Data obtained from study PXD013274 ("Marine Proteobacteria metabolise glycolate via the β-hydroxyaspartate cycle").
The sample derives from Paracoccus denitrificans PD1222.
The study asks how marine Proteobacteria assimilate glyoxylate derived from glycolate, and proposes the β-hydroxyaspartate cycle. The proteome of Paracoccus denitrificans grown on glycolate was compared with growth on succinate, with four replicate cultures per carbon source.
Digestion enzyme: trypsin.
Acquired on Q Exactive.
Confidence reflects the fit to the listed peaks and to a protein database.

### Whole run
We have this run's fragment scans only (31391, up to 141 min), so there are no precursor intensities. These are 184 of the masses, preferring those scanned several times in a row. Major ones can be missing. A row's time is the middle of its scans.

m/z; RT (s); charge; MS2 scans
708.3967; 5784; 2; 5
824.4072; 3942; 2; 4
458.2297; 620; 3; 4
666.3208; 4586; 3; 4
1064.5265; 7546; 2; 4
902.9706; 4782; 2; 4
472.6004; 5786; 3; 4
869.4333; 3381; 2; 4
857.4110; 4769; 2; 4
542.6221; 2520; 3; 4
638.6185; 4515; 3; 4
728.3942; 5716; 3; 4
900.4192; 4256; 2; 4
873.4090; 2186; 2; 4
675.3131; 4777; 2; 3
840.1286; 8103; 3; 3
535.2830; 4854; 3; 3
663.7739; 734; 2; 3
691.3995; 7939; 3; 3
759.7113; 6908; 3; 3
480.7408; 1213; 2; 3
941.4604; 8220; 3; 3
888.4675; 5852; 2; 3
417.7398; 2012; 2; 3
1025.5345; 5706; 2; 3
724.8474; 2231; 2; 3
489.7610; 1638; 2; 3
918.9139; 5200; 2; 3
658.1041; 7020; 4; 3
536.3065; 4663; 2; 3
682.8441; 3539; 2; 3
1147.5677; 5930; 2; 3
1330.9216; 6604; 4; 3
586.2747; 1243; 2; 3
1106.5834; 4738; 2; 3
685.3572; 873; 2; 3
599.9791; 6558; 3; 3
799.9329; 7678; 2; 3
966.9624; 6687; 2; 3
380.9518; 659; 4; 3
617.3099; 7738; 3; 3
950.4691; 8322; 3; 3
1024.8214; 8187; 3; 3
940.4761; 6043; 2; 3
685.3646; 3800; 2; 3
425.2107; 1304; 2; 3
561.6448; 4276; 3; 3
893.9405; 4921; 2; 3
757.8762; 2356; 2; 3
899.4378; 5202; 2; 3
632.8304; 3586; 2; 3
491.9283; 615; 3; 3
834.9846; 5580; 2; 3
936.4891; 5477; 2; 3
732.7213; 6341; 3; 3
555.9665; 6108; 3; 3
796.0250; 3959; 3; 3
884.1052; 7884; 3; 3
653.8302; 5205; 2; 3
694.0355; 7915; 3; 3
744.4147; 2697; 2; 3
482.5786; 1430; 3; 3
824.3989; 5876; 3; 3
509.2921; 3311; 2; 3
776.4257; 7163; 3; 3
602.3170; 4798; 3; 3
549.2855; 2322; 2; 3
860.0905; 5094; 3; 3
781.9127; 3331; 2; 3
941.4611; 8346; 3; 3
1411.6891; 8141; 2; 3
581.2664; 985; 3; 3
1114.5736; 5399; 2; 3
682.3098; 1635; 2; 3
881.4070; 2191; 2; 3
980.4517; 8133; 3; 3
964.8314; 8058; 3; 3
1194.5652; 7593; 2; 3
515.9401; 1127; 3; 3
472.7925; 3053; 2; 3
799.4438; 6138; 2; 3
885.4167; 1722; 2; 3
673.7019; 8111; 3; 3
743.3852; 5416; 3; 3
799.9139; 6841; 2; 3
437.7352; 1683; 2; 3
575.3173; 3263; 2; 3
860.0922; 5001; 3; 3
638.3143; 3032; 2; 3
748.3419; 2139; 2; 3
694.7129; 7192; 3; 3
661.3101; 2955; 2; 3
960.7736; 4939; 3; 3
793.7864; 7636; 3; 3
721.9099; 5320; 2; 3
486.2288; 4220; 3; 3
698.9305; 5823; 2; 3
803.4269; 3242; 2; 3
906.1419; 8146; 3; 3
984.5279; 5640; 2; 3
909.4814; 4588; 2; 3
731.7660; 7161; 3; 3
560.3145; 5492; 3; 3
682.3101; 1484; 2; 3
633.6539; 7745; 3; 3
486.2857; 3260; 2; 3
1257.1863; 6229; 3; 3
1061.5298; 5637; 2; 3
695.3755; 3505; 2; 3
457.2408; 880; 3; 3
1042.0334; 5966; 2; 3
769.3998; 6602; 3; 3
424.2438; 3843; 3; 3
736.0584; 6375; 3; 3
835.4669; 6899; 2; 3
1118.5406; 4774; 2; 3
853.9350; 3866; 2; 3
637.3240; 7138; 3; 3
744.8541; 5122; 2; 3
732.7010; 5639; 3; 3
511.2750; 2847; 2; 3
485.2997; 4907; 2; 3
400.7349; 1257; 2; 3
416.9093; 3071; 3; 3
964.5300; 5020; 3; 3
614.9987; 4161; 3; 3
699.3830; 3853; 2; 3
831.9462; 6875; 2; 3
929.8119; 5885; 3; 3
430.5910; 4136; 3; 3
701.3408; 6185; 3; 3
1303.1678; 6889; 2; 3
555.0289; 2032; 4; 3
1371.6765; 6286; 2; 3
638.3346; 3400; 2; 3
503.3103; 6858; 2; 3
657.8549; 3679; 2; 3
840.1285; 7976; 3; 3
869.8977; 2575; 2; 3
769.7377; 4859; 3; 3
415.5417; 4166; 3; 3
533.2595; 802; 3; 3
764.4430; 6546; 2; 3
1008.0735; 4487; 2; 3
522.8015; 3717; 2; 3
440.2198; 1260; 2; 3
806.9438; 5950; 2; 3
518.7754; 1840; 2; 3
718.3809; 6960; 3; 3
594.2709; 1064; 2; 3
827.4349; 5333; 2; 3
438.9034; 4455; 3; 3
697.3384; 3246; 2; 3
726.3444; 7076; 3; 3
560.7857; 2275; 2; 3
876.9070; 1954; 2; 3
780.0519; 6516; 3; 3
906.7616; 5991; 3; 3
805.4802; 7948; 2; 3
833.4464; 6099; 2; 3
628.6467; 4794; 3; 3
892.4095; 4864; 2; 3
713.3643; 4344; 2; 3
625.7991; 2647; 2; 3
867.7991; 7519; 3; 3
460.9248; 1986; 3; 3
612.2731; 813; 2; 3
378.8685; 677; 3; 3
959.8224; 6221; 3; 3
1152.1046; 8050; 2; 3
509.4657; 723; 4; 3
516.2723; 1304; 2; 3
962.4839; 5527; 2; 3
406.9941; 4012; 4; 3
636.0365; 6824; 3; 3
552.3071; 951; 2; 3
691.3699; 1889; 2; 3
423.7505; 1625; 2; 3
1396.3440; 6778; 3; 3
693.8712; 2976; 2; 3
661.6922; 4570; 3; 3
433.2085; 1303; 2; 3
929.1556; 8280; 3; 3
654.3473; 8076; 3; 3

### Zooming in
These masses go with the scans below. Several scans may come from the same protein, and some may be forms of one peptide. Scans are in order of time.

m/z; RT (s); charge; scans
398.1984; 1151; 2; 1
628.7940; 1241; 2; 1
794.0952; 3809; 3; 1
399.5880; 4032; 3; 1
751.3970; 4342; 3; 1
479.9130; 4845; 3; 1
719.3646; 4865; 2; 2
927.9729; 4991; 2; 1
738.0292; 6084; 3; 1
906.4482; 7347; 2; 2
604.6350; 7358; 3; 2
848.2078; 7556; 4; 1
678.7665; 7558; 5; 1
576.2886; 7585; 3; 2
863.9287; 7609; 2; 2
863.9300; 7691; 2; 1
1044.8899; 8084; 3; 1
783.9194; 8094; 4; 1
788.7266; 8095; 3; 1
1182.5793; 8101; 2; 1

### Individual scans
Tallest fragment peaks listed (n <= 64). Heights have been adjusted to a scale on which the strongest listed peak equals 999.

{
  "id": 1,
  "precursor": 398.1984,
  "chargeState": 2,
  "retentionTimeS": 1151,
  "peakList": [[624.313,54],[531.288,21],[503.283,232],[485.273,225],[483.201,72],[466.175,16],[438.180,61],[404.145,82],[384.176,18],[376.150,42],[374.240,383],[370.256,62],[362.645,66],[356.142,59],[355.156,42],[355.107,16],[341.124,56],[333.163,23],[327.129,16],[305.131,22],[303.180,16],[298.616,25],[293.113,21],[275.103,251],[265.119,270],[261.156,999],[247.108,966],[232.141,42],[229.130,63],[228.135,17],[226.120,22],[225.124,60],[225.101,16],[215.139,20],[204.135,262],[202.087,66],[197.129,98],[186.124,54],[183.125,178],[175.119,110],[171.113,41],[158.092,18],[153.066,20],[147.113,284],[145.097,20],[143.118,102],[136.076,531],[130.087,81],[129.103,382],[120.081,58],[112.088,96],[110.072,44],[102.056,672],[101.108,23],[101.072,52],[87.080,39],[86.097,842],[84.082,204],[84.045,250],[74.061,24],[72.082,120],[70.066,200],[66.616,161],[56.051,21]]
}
Ions assigned: y1 (147.113); y2 (204.135); y3 (261.156); y4 (374.240); y5 (503.283); b2 (293.113); y1-H2O (129.103); y1-NH3 (130.087); y2-H2O (186.124); y5-H2O (485.273); b2-H2O (275.103); b3-H2O (404.145); a1 (102.056); a2 (265.119); internal LG-CO (143.118); internal LG (171.113); internal LGG (228.135); imm. E-H2O (84.045); imm. K-NH3 (84.082); imm. L/I (86.097); imm. K (101.108); imm. Y (136.076)
Assignment: EYELGGK
ID confidence: high

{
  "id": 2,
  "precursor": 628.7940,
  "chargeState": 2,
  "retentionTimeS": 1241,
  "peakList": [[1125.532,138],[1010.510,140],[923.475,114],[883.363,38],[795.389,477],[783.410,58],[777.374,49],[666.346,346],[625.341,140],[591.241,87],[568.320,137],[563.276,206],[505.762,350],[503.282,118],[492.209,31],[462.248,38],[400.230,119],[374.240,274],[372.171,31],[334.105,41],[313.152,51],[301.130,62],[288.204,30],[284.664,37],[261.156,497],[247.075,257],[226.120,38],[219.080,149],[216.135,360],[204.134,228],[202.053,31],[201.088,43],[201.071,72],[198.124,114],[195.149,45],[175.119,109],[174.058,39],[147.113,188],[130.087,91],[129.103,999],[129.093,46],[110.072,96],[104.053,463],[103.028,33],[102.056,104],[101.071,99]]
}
Against scan 1, this peptide measures about 461.19 Da heavier. The peaks in common include scan 1's y1, y2, y3, y4 and y5.
Ions assigned: y1 (147.113); y2 (204.134); y3 (261.156); y4 (374.240); y5 (503.282); y6 (666.346); y7 (795.389); y8 (923.475); y8²⁺ (462.248); y9 (1010.510); y9²⁺ (505.762); y10 (1125.532); y10²⁺ (563.276); b2 (247.075); b3 (334.105); b5 (591.241); y1-H2O (129.103); y1-NH3 (130.087); y7-H2O (777.374); a2 (219.080); internal SK-H2O (198.124); internal SK (216.135); imm. E (102.056); imm. M (104.053)
Assignment: MDSKEYELGGK
ID confidence: high

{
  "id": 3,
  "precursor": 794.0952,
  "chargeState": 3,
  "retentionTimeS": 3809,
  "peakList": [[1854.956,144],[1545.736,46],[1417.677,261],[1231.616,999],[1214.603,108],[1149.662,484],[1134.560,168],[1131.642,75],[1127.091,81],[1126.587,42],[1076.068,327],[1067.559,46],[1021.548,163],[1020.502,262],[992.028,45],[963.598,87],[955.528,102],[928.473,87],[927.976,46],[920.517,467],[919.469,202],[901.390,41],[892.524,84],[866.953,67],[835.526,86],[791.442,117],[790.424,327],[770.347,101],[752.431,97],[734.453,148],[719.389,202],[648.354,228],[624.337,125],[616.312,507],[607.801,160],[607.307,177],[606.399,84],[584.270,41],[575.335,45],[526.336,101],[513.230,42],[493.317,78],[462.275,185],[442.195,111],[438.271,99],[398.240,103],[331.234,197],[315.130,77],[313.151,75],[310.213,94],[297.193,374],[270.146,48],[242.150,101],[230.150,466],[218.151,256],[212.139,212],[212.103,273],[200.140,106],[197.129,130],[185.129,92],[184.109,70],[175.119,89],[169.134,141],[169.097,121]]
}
Ions assigned: y2 (218.151); y3 (331.234); y4 (462.275); y5 (648.354); y6 (719.389); y7 (790.424); y8 (919.469); y10 (1134.560); y11 (1231.616); y11²⁺ (616.312); y13 (1417.677); y14 (1545.736); y17 (1854.956); y17²⁺ (927.976); y18²⁺ (992.028); y20²⁺ (1076.068); y21²⁺ (1126.587); b2 (230.150); b4 (398.240); b5 (526.336); b9 (963.598); b11 (1149.662); b11²⁺ (575.335); y2-H2O (200.140); y11-H2O²⁺ (607.307); y11-NH3²⁺ (607.801); y20-NH3²⁺ (1067.559); b2-H2O (212.139); b11-H2O (1131.642); internal PA (169.097); internal PV-CO (169.134); internal PN-CO (184.109); internal LA (185.129); internal PV (197.129); internal PN (212.103); internal LQ (242.150); internal TPA (270.146); internal PAK (297.193); internal PVL (310.213); internal PNT (313.151); internal QGE (315.130); internal PVLQ (438.271); internal EPNT (442.195); internal PNTEA (513.230); internal PNTEAA (584.270); internal PAKPVL (606.399); internal PVLQGE (624.337); y17²⁺ iso1 (928.473); y21²⁺ iso1 (1127.091)
Assignment: KTPAKPVLQGEPNTEAAWMLAK
ID confidence: high

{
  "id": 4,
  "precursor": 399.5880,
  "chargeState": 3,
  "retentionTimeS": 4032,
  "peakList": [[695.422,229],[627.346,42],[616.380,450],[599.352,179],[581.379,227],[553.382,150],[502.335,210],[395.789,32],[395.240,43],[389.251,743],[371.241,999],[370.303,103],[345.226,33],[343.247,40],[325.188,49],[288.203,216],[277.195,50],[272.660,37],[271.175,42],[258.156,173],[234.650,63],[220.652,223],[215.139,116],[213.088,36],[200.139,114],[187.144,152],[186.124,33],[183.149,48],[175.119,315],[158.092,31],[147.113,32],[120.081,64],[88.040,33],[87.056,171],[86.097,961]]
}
Ions assigned: y1 (175.119); y2 (288.203); y3 (389.251); y4 (502.335); y5 (616.380); b2 (258.156); b3 (371.241); b3²⁺ (186.124); b4²⁺ (234.650); b5 (581.379); b6 (695.422); y1-NH3 (158.092); y2-NH3 (271.175); y5-NH3 (599.352); a3 (343.247); a5 (553.382); internal IT-CO (187.144); internal IT (215.139); internal PIN (325.188); imm. L/I (86.097); imm. N (87.056)
Assignment: TRLPINITIR
ID confidence: high

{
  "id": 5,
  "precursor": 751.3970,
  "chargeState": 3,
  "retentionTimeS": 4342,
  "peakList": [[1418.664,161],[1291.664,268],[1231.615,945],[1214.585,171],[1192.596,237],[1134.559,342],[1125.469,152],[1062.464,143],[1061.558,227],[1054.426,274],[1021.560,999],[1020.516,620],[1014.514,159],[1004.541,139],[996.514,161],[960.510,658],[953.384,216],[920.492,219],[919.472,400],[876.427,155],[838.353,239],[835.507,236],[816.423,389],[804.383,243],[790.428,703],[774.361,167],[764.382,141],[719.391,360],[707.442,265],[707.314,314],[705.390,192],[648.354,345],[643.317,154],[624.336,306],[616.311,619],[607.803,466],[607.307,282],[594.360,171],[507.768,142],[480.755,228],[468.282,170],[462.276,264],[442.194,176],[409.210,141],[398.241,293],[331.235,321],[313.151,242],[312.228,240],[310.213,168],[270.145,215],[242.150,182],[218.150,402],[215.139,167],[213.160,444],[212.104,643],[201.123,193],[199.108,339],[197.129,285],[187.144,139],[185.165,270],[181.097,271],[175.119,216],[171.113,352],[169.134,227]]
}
Against scan 3, the neutral mass is about 128.09 Da lighter. Shared peaks include that scan's y4, y5, y6, y7, y8, y10, y11 and y11²⁺. Shifted by that mass: scan 3's b4 to 270.145 (b3 here), b5 to 398.241 (b4 here), b9 to 835.507 (b8 here), b11 to 1021.560 (b10 here).
Ions assigned: y2 (218.150); y3 (331.235); y4 (462.276); y5 (648.354); y6 (719.391); y7 (790.428); y8 (919.472); y9 (1020.516); y10 (1134.559); y11 (1231.615); y11²⁺ (616.311); b2 (199.108); b3 (270.145); b4 (398.241); b6 (594.360); b7 (707.442); b8 (835.507); b10 (1021.560); y2-NH3 (201.123); y11-NH3 (1214.585); y11-H2O²⁺ (607.307); y11-NH3²⁺ (607.803); b2-H2O (181.097); b10-NH3 (1004.541); a2 (171.113); a3 (242.150); internal PV-CO (169.134); internal VL-CO (185.165); internal PV (197.129); internal PN (212.104); internal VL (213.160); internal PVL (310.213); internal PNT (313.151); internal EPNT (442.194); internal PVLQGE (624.336)
Assignment: TPAKPVLQGEPNTEAAWMLAK
ID confidence: high

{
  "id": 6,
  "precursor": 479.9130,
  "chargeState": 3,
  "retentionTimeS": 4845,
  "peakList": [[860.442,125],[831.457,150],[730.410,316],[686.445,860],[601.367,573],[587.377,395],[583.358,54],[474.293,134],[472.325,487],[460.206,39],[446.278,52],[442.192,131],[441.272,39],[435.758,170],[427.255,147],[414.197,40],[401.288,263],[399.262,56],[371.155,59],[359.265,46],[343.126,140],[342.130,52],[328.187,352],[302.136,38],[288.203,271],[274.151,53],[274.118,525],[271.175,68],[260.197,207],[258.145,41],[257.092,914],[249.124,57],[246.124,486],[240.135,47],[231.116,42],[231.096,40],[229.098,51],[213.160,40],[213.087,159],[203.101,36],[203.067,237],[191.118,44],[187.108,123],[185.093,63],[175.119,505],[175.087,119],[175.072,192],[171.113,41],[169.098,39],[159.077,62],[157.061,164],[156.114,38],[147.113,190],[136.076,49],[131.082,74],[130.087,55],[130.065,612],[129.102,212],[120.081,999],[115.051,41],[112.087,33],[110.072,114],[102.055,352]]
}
Ions assigned: y1 (175.119); y2 (288.203); y3 (401.288); y4 (472.325); y5 (601.367); y6 (730.410); y7 (831.457); b2 (203.067); b3 (302.136); b5 (460.206); y2-NH3 (271.175); y5-H2O (583.358); b4-H2O (371.155); b5-H2O (442.192); a2 (175.072); internal VSA-H2O (240.135); internal VSA (258.145); internal EALL (427.255); imm. E (102.055); imm. R-NH3 (112.087); imm. F (120.081)
Assignment: SDVSAFTEEALLR
ID confidence: high

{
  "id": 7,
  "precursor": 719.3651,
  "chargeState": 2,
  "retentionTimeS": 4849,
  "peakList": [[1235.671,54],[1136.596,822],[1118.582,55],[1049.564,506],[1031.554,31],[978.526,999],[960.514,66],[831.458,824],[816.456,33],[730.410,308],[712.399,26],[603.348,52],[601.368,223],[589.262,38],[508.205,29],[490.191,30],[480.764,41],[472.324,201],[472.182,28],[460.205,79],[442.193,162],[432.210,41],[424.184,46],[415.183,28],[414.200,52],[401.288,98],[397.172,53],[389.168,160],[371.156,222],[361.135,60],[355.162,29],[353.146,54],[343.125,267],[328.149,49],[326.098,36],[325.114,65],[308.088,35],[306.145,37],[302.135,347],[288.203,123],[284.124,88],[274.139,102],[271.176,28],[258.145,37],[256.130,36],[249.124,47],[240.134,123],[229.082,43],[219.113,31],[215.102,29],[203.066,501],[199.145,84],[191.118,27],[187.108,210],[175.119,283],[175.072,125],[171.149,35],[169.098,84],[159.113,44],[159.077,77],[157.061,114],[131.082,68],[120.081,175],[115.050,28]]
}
Same neutral mass as scan 6, in a different charge state and at about the same time. The peaks in common include scan 6's b5, y1, y2, y3, y4, y5, y6 and y7.
Ions assigned: y1 (175.119); y2 (288.203); y3 (401.288); y4 (472.324); y5 (601.368); y6 (730.410); y7 (831.458); y8 (978.526); y9 (1049.564); y10 (1136.596); y11 (1235.671); b2 (203.066); b3 (302.135); b4 (389.168); b5 (460.205); y2-NH3 (271.176); y6-H2O (712.399); y8-H2O (960.514); y8-H2O²⁺ (480.764); y9-H2O (1031.554); y10-H2O (1118.582); b3-H2O (284.124); b4-H2O (371.156); b5-H2O (442.193); b6-H2O (589.262); a2 (175.072); a3 (274.139); a5 (432.210); internal SA-CO (131.082); internal SA (159.077); internal VS-CO (159.113); internal VS-H2O (169.098); internal VS (187.108); internal AF-CO (191.118); internal DV (215.102); internal AF (219.113); internal VSA-H2O (240.134); internal FT (249.124); internal VSA (258.145); internal SAF (306.145); imm. F (120.081)
Assignment: SDVSAFTEEALLR
ID confidence: high

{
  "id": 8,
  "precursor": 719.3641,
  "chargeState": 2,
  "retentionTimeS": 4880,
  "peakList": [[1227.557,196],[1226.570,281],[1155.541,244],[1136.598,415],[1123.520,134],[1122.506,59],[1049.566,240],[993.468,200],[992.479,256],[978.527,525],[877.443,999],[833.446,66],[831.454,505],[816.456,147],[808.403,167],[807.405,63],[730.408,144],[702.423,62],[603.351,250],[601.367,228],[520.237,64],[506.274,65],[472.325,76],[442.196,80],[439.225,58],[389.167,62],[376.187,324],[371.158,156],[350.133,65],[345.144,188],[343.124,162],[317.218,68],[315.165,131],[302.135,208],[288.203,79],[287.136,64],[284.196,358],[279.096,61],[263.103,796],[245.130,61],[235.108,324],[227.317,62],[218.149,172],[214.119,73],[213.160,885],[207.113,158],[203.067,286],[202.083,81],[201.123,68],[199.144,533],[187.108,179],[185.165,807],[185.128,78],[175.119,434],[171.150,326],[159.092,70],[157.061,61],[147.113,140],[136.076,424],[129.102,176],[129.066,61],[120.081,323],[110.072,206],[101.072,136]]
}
Same precursor as scan 7. Recurring here: that scan's y2, y4, y5, y6, y7, y8, y9 and y10.
Ions assigned: y1 (175.119); y2 (288.203); y4 (472.325); y5 (601.367); y6 (730.408); y7 (831.454); y8 (978.527); y9 (1049.566); y10 (1136.598); b2 (203.067); b3 (302.135); b4 (389.167); b4-H2O (371.158); b5-H2O (442.196); imm. F (120.081)
Assignment: SDVSAFTEEALLR
ID confidence: high

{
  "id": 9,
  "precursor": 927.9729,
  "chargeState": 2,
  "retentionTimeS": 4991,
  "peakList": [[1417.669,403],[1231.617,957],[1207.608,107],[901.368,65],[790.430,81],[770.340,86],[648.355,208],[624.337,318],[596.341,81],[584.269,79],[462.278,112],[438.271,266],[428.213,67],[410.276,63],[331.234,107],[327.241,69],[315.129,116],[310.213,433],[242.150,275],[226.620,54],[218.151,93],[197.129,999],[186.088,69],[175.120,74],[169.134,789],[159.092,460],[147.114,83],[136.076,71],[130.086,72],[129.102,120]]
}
Relative to scan 5, the neutral mass is about 397.24 Da lighter. Shared peaks include scan 5's y2, y3, y4, y5, y7 and y11. Shifted by that mass: scan 5's b6 to 197.129 (b2 here), b7 to 310.213 (b3 here), b8 to 438.271 (b4 here), b10 to 624.337 (b6 here).
Ions assigned: y1 (147.114); y2 (218.151); y3 (331.234); y4 (462.278); y5 (648.355); y7 (790.430); y11 (1231.617); y13 (1417.669); b2 (197.129); b3 (310.213); b4 (438.271); b6 (624.337); b12 (1207.608); y1-H2O (129.102); y1-NH3 (130.086); a2 (169.134); a4 (410.276); a6 (596.341); internal QG (186.088); internal LQ (242.150); internal QGE (315.129); internal LQGE (428.213); internal PNTEAA (584.269); imm. W (159.092)
Assignment: PVLQGEPNTEAAWMLAK
ID confidence: high

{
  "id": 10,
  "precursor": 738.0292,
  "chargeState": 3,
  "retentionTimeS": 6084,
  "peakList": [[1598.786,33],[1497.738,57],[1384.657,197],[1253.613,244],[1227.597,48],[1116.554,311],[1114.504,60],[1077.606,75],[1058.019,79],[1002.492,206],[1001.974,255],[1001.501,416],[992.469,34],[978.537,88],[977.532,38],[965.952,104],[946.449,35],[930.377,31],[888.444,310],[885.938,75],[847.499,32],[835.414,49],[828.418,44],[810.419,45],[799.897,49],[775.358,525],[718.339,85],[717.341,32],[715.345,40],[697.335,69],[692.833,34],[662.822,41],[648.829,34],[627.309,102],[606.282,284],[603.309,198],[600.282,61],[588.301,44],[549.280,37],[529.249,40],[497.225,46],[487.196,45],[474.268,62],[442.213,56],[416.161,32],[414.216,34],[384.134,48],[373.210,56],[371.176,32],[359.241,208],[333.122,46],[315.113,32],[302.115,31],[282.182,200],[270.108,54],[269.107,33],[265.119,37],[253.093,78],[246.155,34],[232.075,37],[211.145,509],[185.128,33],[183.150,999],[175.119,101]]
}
Ions assigned: y1 (175.119); y2 (246.155); y3 (359.241); y4 (474.268); y5 (603.309); y6 (718.339); y7 (775.358); y8 (888.444); y10 (1116.554); y11 (1253.613); y11²⁺ (627.309); y12 (1384.657); y12²⁺ (692.833); y13 (1497.738); y14 (1598.786); y14²⁺ (799.897); y15²⁺ (835.414); y16²⁺ (885.938); y17²⁺ (965.952); y19²⁺ (1058.019); b2 (211.145); b3 (282.182); b4 (442.213); b7 (715.345); b11²⁺ (606.282); b12²⁺ (662.822); y18-H2O²⁺ (992.469); b7-H2O (697.335); b8-H2O (810.419); a2 (183.150); a4 (414.216); internal LA (185.128); internal AC(cam) (232.075); internal HD (253.093); internal MH (269.107); internal AC(cam)T-H2O (315.113); internal AC(cam)T (333.122); internal MHD (384.134)
Assignment: PLAC(cam)TATIMHDLIGDEDLAR
ID confidence: high

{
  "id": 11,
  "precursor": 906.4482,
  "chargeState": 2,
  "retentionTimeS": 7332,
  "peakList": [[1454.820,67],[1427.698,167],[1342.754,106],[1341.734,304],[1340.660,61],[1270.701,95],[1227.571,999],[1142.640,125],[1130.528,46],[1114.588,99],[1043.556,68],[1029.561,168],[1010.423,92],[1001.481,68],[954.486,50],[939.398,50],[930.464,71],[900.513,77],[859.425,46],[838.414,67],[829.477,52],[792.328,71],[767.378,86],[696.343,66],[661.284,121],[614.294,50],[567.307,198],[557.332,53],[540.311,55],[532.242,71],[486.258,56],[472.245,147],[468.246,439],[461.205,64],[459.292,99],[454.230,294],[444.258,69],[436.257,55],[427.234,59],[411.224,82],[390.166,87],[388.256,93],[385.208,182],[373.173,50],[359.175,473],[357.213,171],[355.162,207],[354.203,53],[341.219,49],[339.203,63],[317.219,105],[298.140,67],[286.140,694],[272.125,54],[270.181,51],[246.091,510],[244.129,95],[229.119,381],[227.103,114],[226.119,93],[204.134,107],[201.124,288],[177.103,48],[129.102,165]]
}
Ions assigned: y4 (436.257); y5 (567.307); y6 (696.343); y7 (767.378); y8 (838.414); y9 (1001.481); y10 (1130.528); y11 (1227.571); y11²⁺ (614.294); y12 (1340.660); y13 (1427.698); b2 (229.119); b3 (286.140); b4 (385.208); b5 (472.245); y1-H2O (129.102); b5-H2O (454.230); a2 (201.124); a4 (357.213); internal GVS-H2O (226.119); internal PE (227.103); internal GVS (244.129); internal LGV (270.181); internal AAE (272.125); internal PEY (390.166); internal PEYA (461.205); internal PEYAA (532.242); internal PEYAAE (661.284)
Assignment: DLGVSIPEYAAEMFAAK
ID confidence: high
Probably co-isolated: MNLIAQLEAEQIAALGK [z=2] - y2 (204.134); b2 (246.091); y3 (317.219); b3 (359.175); y4 (388.256); y5 (459.292); y8 (829.477); y9 (900.513); y10 (1029.561); y11 (1142.640); y12 (1270.701); y13 (1341.734); y14 (1454.820)

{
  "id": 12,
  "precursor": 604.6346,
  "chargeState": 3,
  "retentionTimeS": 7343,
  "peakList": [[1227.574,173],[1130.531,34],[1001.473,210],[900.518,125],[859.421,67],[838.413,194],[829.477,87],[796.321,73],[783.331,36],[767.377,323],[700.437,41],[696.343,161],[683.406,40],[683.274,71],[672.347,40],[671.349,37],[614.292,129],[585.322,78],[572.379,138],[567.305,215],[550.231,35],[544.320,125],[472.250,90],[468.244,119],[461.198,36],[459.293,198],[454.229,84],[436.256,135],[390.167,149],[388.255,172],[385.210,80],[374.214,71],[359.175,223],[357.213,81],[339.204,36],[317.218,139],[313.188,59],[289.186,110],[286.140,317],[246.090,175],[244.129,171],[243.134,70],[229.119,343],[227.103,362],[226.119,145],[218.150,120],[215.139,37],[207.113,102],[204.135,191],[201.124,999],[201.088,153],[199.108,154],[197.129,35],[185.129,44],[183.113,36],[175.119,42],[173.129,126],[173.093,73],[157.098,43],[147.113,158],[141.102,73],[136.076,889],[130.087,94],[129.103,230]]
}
Same neutral mass as scan 11, at another charge and at about the same time. The peaks in common include scan 11's y5, y6, y7, y8, y9, y10, y11 and y11²⁺.
Ions assigned: y1 (147.113); y2 (218.150); y3 (289.186); y4 (436.256); y5 (567.305); y6 (696.343); y7 (767.377); y8 (838.413); y9 (1001.473); y10 (1130.531); y11 (1227.574); y11²⁺ (614.292); b2 (229.119); b3 (286.140); b4 (385.210); b6 (585.322); y1-H2O (129.103); y1-NH3 (130.087); b5-H2O (454.229); a2 (201.124); a4 (357.213); internal GV (157.098); internal AE-CO (173.093); internal PE-CO (199.108); internal AE (201.088); internal GVS-H2O (226.119); internal PE (227.103); internal GVS (244.129); internal PEY (390.167); imm. Y (136.076)
Assignment: DLGVSIPEYAAEMFAAK
ID confidence: high
Probably co-isolated: MNLIAQLEAEQIAALGK [z=3] - y2 (204.135); b2 (246.090); y3 (317.218); b3 (359.175); y4 (388.255); y5 (459.293); y6 (572.379); y7 (700.437); y8 (829.477); y9 (900.518)

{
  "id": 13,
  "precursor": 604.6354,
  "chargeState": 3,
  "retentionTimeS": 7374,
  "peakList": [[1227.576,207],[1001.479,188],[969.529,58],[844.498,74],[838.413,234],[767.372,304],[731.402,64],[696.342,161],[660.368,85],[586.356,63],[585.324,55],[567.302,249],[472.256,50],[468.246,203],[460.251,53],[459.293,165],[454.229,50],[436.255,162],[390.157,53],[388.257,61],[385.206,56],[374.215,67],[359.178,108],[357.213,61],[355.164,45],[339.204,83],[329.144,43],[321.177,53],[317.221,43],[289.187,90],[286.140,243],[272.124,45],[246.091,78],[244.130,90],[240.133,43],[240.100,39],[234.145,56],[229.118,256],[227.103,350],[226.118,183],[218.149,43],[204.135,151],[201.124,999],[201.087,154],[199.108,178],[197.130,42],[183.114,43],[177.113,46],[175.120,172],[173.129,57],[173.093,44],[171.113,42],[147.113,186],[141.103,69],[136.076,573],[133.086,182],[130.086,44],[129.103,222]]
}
The same precursor as scan 12. Recurring here: scan 12's y3, y4, y5, y6, y7, y8, y9 and y11.
Ions assigned: y1 (147.113); y2 (218.149); y3 (289.187); y4 (436.255); y5 (567.302); y6 (696.342); y7 (767.372); y8 (838.413); y9 (1001.479); y11 (1227.576); b2 (229.118); b3 (286.140); b4 (385.206); b6 (585.324); y1-H2O (129.103); y1-NH3 (130.086); b5-H2O (454.229); a2 (201.124); a4 (357.213); internal LG (171.113); internal AE-CO (173.093); internal PE-CO (199.108); internal AE (201.087); internal GVS-H2O (226.118); internal PE (227.103); internal GVS (244.130); internal AAE (272.124); imm. Y (136.076)
Assignment: DLGVSIPEYAAEMFAAK
ID confidence: high
Probably co-isolated: MNLIAQLEAEQIAALGK [z=3] - y2 (204.135); b2 (246.091); y3 (317.221); y4 (388.257); y5 (459.293); b4 (472.256)

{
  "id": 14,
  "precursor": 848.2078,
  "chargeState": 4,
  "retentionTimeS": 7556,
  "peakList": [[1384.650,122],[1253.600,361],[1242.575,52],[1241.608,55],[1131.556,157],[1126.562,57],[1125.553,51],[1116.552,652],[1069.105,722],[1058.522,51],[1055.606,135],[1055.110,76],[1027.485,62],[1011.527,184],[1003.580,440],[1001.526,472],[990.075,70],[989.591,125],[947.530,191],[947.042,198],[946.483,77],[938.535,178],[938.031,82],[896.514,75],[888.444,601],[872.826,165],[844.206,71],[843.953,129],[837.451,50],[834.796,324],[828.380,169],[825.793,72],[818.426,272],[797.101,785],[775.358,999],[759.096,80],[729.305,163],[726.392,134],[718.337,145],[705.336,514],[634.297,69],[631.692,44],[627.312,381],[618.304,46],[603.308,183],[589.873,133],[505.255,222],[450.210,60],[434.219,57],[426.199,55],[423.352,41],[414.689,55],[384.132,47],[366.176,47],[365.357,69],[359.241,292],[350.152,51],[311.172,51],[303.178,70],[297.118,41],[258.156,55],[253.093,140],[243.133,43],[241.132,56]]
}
Against scan 10, the neutral mass is about 1177.74 Da heavier. Shared peaks include that scan's y5, y6, y7, y8, y10, y11, y11²⁺ and y12.
Ions assigned: y3 (359.241); y5 (603.308); y6 (718.337); y7 (775.358); y8 (888.444); y9 (1001.526); y10 (1116.552); y11 (1253.600); y11²⁺ (627.312); y12 (1384.650); b2 (258.156); b10²⁺ (589.873); b16²⁺ (896.514); b17²⁺ (947.042); b17³⁺ (631.692); b18²⁺ (1003.580); b19²⁺ (1069.105); b21³⁺ (797.101); b22³⁺ (834.796); y11-H2O²⁺ (618.304); b2-NH3 (241.132); b17-H2O²⁺ (938.031); b17-NH3²⁺ (938.535); precursor-NH3⁴⁺ (843.953); internal HD (253.093); internal HDL (366.176); internal MHD (384.132); precursor-NH3⁴⁺ iso1 (844.206)
Assignment: TRLPINITIRPLAC(cam)TATIMHDLIGDEDLAR
ID confidence: fairly high

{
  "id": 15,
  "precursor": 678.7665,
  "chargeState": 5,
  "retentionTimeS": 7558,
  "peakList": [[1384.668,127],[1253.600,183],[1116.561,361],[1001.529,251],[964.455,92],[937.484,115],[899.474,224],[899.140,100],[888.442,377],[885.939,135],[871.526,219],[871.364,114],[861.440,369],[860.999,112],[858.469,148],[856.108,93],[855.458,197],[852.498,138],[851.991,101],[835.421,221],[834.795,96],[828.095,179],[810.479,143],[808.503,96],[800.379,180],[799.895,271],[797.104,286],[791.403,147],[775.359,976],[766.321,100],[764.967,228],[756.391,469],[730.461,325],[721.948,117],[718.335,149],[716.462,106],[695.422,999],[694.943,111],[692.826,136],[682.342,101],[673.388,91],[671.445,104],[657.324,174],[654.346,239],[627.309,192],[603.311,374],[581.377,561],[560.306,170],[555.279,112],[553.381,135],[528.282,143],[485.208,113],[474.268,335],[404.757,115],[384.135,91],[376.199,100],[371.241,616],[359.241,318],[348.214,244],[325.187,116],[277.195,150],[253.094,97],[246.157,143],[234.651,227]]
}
Same neutral mass as scan 14, at another charge and at about the same time. Recurring here: scan 14's y6, y7, y8, y9, y10, y11, y11²⁺ and y12.
Ions assigned: y2 (246.157); y3 (359.241); y4 (474.268); y5 (603.311); y6 (718.335); y7 (775.359); y8 (888.442); y9 (1001.529); y10 (1116.561); y11 (1253.600); y11²⁺ (627.309); y12 (1384.668); y12²⁺ (692.826); y14²⁺ (799.895); y15²⁺ (835.421); y16²⁺ (885.939); y23³⁺ (861.440); y24³⁺ (899.140); b3 (371.241); b4²⁺ (234.651); b5 (581.377); b6 (695.422); b6²⁺ (348.214); b7 (808.503); b7²⁺ (404.757); b12²⁺ (694.943); b13²⁺ (730.461); b14²⁺ (810.479); b15²⁺ (860.999); b21³⁺ (797.104); b22³⁺ (834.795); b13-NH3²⁺ (721.948); b15-H2O²⁺ (851.991); b15-NH3²⁺ (852.498); a5 (553.381); internal HD (253.094); internal PIN (325.187); internal MHD (384.135); y24³⁺ iso1 (899.474)
Assignment: TRLPINITIRPLAC(cam)TATIMHDLIGDEDLAR
ID confidence: high

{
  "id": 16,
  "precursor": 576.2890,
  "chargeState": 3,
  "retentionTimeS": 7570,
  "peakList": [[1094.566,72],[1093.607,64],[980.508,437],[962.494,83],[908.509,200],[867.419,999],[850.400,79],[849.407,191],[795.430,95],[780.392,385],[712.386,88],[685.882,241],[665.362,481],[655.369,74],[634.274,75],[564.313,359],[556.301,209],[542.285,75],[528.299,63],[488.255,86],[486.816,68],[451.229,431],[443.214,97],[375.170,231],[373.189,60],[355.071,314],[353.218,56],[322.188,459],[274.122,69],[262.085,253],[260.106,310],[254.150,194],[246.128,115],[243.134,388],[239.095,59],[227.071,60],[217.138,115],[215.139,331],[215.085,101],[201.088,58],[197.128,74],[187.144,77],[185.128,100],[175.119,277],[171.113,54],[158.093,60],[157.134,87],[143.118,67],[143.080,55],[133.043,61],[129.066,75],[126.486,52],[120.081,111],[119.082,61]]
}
Ions assigned: y1 (175.119); y2 (322.188); y3 (451.229); y4 (564.313); y5 (665.362); y6 (780.392); y7 (867.419); y8 (980.508); y9 (1093.607); b2 (129.066); b3 (260.106); b4 (373.189); b6 (634.274); y1-NH3 (158.093); y7-H2O (849.407); y7-NH3 (850.400); y8-H2O (962.494); internal LT-CO (187.144); internal LT-H2O (197.128); internal LT (215.139); internal LE (243.134); internal C(cam)I-CO (246.128); internal TC(cam) (262.085); internal C(cam)I (274.122); internal LTC(cam) (375.170); internal LTC(cam)I (488.255); imm. F (120.081); imm. C(cam) (133.043)
Assignment: GAMLTC(cam)ILSDTLEFR
ID confidence: high

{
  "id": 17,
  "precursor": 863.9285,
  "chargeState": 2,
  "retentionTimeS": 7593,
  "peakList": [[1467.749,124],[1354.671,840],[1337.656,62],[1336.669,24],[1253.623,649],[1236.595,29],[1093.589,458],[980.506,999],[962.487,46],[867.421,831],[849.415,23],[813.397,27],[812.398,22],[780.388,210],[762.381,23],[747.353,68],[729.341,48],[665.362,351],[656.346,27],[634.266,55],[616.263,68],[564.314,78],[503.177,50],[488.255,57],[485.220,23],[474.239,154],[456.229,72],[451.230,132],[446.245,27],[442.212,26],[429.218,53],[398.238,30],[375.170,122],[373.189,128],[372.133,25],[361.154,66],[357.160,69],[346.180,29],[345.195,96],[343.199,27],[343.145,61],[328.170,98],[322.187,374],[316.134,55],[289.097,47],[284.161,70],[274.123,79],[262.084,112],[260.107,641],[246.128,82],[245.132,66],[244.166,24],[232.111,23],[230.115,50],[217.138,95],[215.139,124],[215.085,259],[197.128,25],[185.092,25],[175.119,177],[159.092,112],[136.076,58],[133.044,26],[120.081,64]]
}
The same neutral mass as scan 16, in a different charge state and at about the same time. The peaks in common include scan 16's y2, y3, y4, y5, y6, y7, y8 and y9.
Ions assigned: y1 (175.119); y2 (322.187); y3 (451.230); y4 (564.314); y5 (665.362); y6 (780.388); y7 (867.421); y8 (980.506); y9 (1093.589); y10 (1253.623); y11 (1354.671); y12 (1467.749); b3 (260.107); b4 (373.189); b5 (474.239); b6 (634.266); b7 (747.353); y6-H2O (762.381); y7-H2O (849.415); y8-H2O (962.487); y10-NH3 (1236.595); y11-H2O (1336.669); b5-H2O (456.229); b6-H2O (616.263); b7-H2O (729.341); a3 (232.111); a4 (345.195); a5 (446.245); internal LT-H2O (197.128); internal LT (215.139); internal ML-CO (217.138); internal ML (245.132); internal C(cam)I-CO (246.128); internal TC(cam) (262.084); internal C(cam)I (274.123); internal MLT-H2O (328.170); internal MLT (346.180); internal LTC(cam)-H2O (357.160); internal LTC(cam) (375.170); internal LTC(cam)I (488.255); imm. F (120.081); imm. C(cam) (133.044)
Assignment: GAMLTC(cam)ILSDTLEFR
ID confidence: high

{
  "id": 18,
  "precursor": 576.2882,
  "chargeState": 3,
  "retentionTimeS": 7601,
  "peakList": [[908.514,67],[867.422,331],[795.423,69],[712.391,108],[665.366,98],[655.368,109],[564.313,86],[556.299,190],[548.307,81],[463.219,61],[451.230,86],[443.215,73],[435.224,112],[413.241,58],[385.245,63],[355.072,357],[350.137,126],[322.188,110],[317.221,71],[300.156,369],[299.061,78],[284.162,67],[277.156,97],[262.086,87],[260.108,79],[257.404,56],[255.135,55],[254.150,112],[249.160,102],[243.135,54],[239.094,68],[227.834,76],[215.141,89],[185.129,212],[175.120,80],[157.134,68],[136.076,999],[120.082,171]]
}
Same neutral mass as scan 17, at another charge and at about the same time. Recurring here: scan 17's b3, y1, y2, y3, y4, y5 and y7.
Ions assigned: y1 (175.120); y2 (322.188); y3 (451.230); y4 (564.313); y5 (665.366); y7 (867.422); b3 (260.108); imm. F (120.082)
Assignment: GAMLTC(cam)ILSDTLEFR
ID confidence: high

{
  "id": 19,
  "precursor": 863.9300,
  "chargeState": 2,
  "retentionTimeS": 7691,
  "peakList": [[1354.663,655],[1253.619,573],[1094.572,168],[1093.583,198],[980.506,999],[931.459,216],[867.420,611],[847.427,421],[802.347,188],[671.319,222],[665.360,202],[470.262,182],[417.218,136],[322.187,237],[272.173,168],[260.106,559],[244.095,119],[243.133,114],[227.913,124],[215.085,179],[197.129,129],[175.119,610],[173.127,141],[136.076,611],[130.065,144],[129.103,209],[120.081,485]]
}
The same neutral mass as scan 16, in a different charge state, but 2 min later. Recurring here: scan 16's b3, y1, y2, y5, y7, y8 and y9.
Ions assigned: y1 (175.119); y2 (322.187); y5 (665.360); y7 (867.420); y8 (980.506); y9 (1093.583); y10 (1253.619); y11 (1354.663); b3 (260.106); internal LE (243.133); internal AMLT (417.218); imm. F (120.081)
Assignment: GAMLTC(cam)ILSDTLEFR
ID confidence: high

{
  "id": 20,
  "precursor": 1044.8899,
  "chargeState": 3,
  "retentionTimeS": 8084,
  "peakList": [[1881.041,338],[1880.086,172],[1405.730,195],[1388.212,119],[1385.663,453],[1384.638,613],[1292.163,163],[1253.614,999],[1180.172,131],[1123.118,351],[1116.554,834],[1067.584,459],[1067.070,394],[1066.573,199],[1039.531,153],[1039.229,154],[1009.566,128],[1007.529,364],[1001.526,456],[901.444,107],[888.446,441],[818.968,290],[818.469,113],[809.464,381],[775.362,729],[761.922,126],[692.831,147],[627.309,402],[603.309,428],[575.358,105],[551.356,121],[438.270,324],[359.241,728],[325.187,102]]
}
Relative to scan 15, the neutral mass is about 257.15 Da lighter. Recurring here: that scan's y7, y8, y9, y10, y11, y11²⁺, y12 and y12²⁺. Moved by the same mass: that scan's b6 to 438.270 (b4 here), b7 to 551.356 (b5 here).
Ions assigned: y3 (359.241); y5 (603.309); y7 (775.362); y8 (888.446); y9 (1001.526); y10 (1116.554); y11 (1253.614); y11²⁺ (627.309); y12 (1384.638); y12²⁺ (692.831); b4 (438.270); b5 (551.356); b15²⁺ (818.469); b19²⁺ (1066.573); b20²⁺ (1123.118); b15-H2O²⁺ (809.464); precursor-NH3³⁺ (1039.229); internal PIN (325.187); b19²⁺ iso1 (1067.070)
Assignment: LPINITIRPLAC(cam)TATIMHDLIGDEDLAR
ID confidence: fairly high

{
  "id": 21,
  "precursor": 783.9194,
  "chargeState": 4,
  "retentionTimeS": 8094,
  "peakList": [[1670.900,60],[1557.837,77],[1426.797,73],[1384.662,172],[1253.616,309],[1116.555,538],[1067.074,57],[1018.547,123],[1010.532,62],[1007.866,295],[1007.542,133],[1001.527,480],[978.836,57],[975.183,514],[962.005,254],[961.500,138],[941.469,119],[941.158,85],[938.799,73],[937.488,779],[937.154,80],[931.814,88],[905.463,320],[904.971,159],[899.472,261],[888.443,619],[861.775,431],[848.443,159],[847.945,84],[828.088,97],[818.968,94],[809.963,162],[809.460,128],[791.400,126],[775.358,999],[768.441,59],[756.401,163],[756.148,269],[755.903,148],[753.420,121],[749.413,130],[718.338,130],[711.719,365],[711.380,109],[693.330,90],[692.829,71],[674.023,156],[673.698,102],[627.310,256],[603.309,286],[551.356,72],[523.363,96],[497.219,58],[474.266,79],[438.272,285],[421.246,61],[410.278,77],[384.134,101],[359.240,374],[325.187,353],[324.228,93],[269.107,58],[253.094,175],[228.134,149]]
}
Same neutral mass as scan 20, in a different charge state and at about the same time. Shared peaks include that scan's y7, y8, y9, y10, y11, y11²⁺, y12 and y12²⁺.
Ions assigned: y3 (359.240); y4 (474.266); y5 (603.309); y6 (718.338); y7 (775.358); y8 (888.443); y9 (1001.527); y10 (1116.555); y11 (1253.616); y11²⁺ (627.310); y12 (1384.662); y12²⁺ (692.829); y25³⁺ (937.154); b3 (324.228); b4 (438.272); b5 (551.356); b19³⁺ (711.380); b4-NH3 (421.246); b15-H2O²⁺ (809.460); a4 (410.278); a5 (523.363); internal IN (228.134); internal HD (253.094); internal MH (269.107); internal PIN (325.187); internal MHD (384.134); internal IMHD (497.219); y12²⁺ iso1 (693.330); b15-H2O²⁺ iso1 (809.963)
Assignment: LPINITIRPLAC(cam)TATIMHDLIGDEDLAR
ID confidence: fairly high

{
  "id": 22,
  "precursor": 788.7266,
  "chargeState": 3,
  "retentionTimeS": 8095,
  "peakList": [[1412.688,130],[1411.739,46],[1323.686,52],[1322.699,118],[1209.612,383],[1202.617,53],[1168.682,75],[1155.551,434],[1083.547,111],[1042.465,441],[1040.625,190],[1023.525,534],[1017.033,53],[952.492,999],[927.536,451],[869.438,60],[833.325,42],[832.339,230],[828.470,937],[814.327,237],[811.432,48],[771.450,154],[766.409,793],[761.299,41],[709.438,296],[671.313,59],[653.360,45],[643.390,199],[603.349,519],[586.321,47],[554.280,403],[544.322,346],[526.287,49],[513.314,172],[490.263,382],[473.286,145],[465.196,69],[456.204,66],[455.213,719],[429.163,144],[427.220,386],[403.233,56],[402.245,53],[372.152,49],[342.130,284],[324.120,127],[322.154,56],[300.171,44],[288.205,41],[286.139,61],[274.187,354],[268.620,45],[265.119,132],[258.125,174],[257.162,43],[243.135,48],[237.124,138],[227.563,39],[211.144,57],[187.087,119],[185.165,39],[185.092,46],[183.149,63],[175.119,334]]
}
Ions assigned: y1 (175.119); y2 (274.187); y3 (403.233); y4 (490.263); y5 (603.349); y6 (766.409); y7 (952.492); y8 (1023.525); y9 (1209.612); y10 (1322.699); b9 (832.339); b11 (1042.465); b12 (1155.551); b14 (1412.688); y2-NH3 (257.162); y4-NH3²⁺ (237.124); y5-NH3 (586.321); b9-H2O (814.327); internal PI-CO (183.149); internal SP (185.092); internal PI (211.144); internal WA (258.125); internal IW (300.171); internal PDTD (429.163)
Assignment: APDTDSTGSPIIWAWYLSEVR
ID confidence: fairly high

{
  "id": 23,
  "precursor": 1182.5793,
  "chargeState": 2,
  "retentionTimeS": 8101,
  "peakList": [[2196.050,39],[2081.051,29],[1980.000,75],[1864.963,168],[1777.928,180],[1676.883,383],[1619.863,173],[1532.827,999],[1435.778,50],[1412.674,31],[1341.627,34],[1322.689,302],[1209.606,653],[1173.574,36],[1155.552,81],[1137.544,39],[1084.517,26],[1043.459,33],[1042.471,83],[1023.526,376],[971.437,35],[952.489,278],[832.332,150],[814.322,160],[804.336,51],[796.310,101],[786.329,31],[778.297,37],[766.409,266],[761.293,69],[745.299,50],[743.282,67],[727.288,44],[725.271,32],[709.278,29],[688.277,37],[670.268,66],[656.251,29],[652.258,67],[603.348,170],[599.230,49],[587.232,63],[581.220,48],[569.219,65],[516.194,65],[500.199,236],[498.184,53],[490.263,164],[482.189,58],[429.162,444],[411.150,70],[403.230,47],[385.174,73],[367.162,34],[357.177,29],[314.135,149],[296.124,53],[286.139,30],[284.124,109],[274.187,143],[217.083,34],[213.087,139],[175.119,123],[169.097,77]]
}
The same neutral mass as scan 22, in a different charge state and at about the same time. Recurring here: scan 22's y3, y4, y5, y6, y7, y8, y9 and y10.
Ions assigned: y1 (175.119); y2 (274.187); y3 (403.230); y4 (490.263); y5 (603.348); y6 (766.409); y7 (952.489); y8 (1023.526); y9 (1209.606); y10 (1322.689); y11 (1435.778); y12 (1532.827); y13 (1619.863); y14 (1676.883); y15 (1777.928); y16 (1864.963); y17 (1980.000); y18 (2081.051); y19 (2196.050); b2 (169.097); b3 (284.124); b4 (385.174); b5 (500.199); b6 (587.232); b7 (688.277); b8 (745.299); b9 (832.332); b11 (1042.471); b12 (1155.552); b13 (1341.627); b14 (1412.674); b4-H2O (367.162); b5-H2O (482.189); b6-H2O (569.219); b7-H2O (670.268); b8-H2O (727.288); b9-H2O (814.322); b12-H2O (1137.544); a4 (357.177); a9 (804.336); precursor-H2O²⁺ (1173.574); internal PD (213.087); internal DT (217.083); internal PDT-H2O (296.124); internal PDT (314.135); internal PDTD (429.162); internal PDTDS (516.194)
Assignment: APDTDSTGSPIIWAWYLSEVR
ID confidence: high

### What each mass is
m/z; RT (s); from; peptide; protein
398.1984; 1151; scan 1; EYELGGK; inorganic diphosphatase (A1B882)
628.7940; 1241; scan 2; MDSKEYELGGK; inorganic diphosphatase (A1B882)
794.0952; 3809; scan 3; KTPAKPVLQGEPNTEAAWMLAK; inorganic diphosphatase (A1B882)
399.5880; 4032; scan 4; TRLPINITIR; inorganic diphosphatase (A1B882)
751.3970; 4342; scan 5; TPAKPVLQGEPNTEAAWMLAK; inorganic diphosphatase (A1B882)
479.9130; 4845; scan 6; SDVSAFTEEALLR; inorganic diphosphatase (A1B882)
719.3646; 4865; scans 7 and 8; SDVSAFTEEALLR; inorganic diphosphatase (A1B882)
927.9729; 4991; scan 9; PVLQGEPNTEAAWMLAK; inorganic diphosphatase (A1B882)
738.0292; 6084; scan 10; PLAC(cam)TATIMHDLIGDEDLAR; inorganic diphosphatase (A1B882)
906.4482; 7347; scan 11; DLGVSIPEYAAEMFAAK; inorganic diphosphatase (A1B882)
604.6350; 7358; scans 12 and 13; DLGVSIPEYAAEMFAAK; inorganic diphosphatase (A1B882)
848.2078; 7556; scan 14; TRLPINITIRPLAC(cam)TATIMHDLIGDEDLAR; inorganic diphosphatase (A1B882)
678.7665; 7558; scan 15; TRLPINITIRPLAC(cam)TATIMHDLIGDEDLAR; inorganic diphosphatase (A1B882)
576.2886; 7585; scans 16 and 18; GAMLTC(cam)ILSDTLEFR; inorganic diphosphatase (A1B882)
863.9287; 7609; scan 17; GAMLTC(cam)ILSDTLEFR; inorganic diphosphatase (A1B882)
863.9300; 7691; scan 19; GAMLTC(cam)ILSDTLEFR; inorganic diphosphatase (A1B882)
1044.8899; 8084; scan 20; LPINITIRPLAC(cam)TATIMHDLIGDEDLAR; inorganic diphosphatase (A1B882)
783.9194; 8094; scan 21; LPINITIRPLAC(cam)TATIMHDLIGDEDLAR; inorganic diphosphatase (A1B882)
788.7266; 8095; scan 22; APDTDSTGSPIIWAWYLSEVR; inorganic diphosphatase (A1B882)
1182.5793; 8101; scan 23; APDTDSTGSPIIWAWYLSEVR; inorganic diphosphatase (A1B882)

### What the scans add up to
- Scans 1, 2, 3, 4, 5, 6, 7, 8, 9, 10, 11, 12, 13, 14, 15, 16, 17, 18, 19, 20, 21, 22 and 23: 13 peptides of inorganic diphosphatase (Pden_3659, A1B882). These scans cover residues 9-51, 104-133, 140-154 and 172-212 of its 306 residues.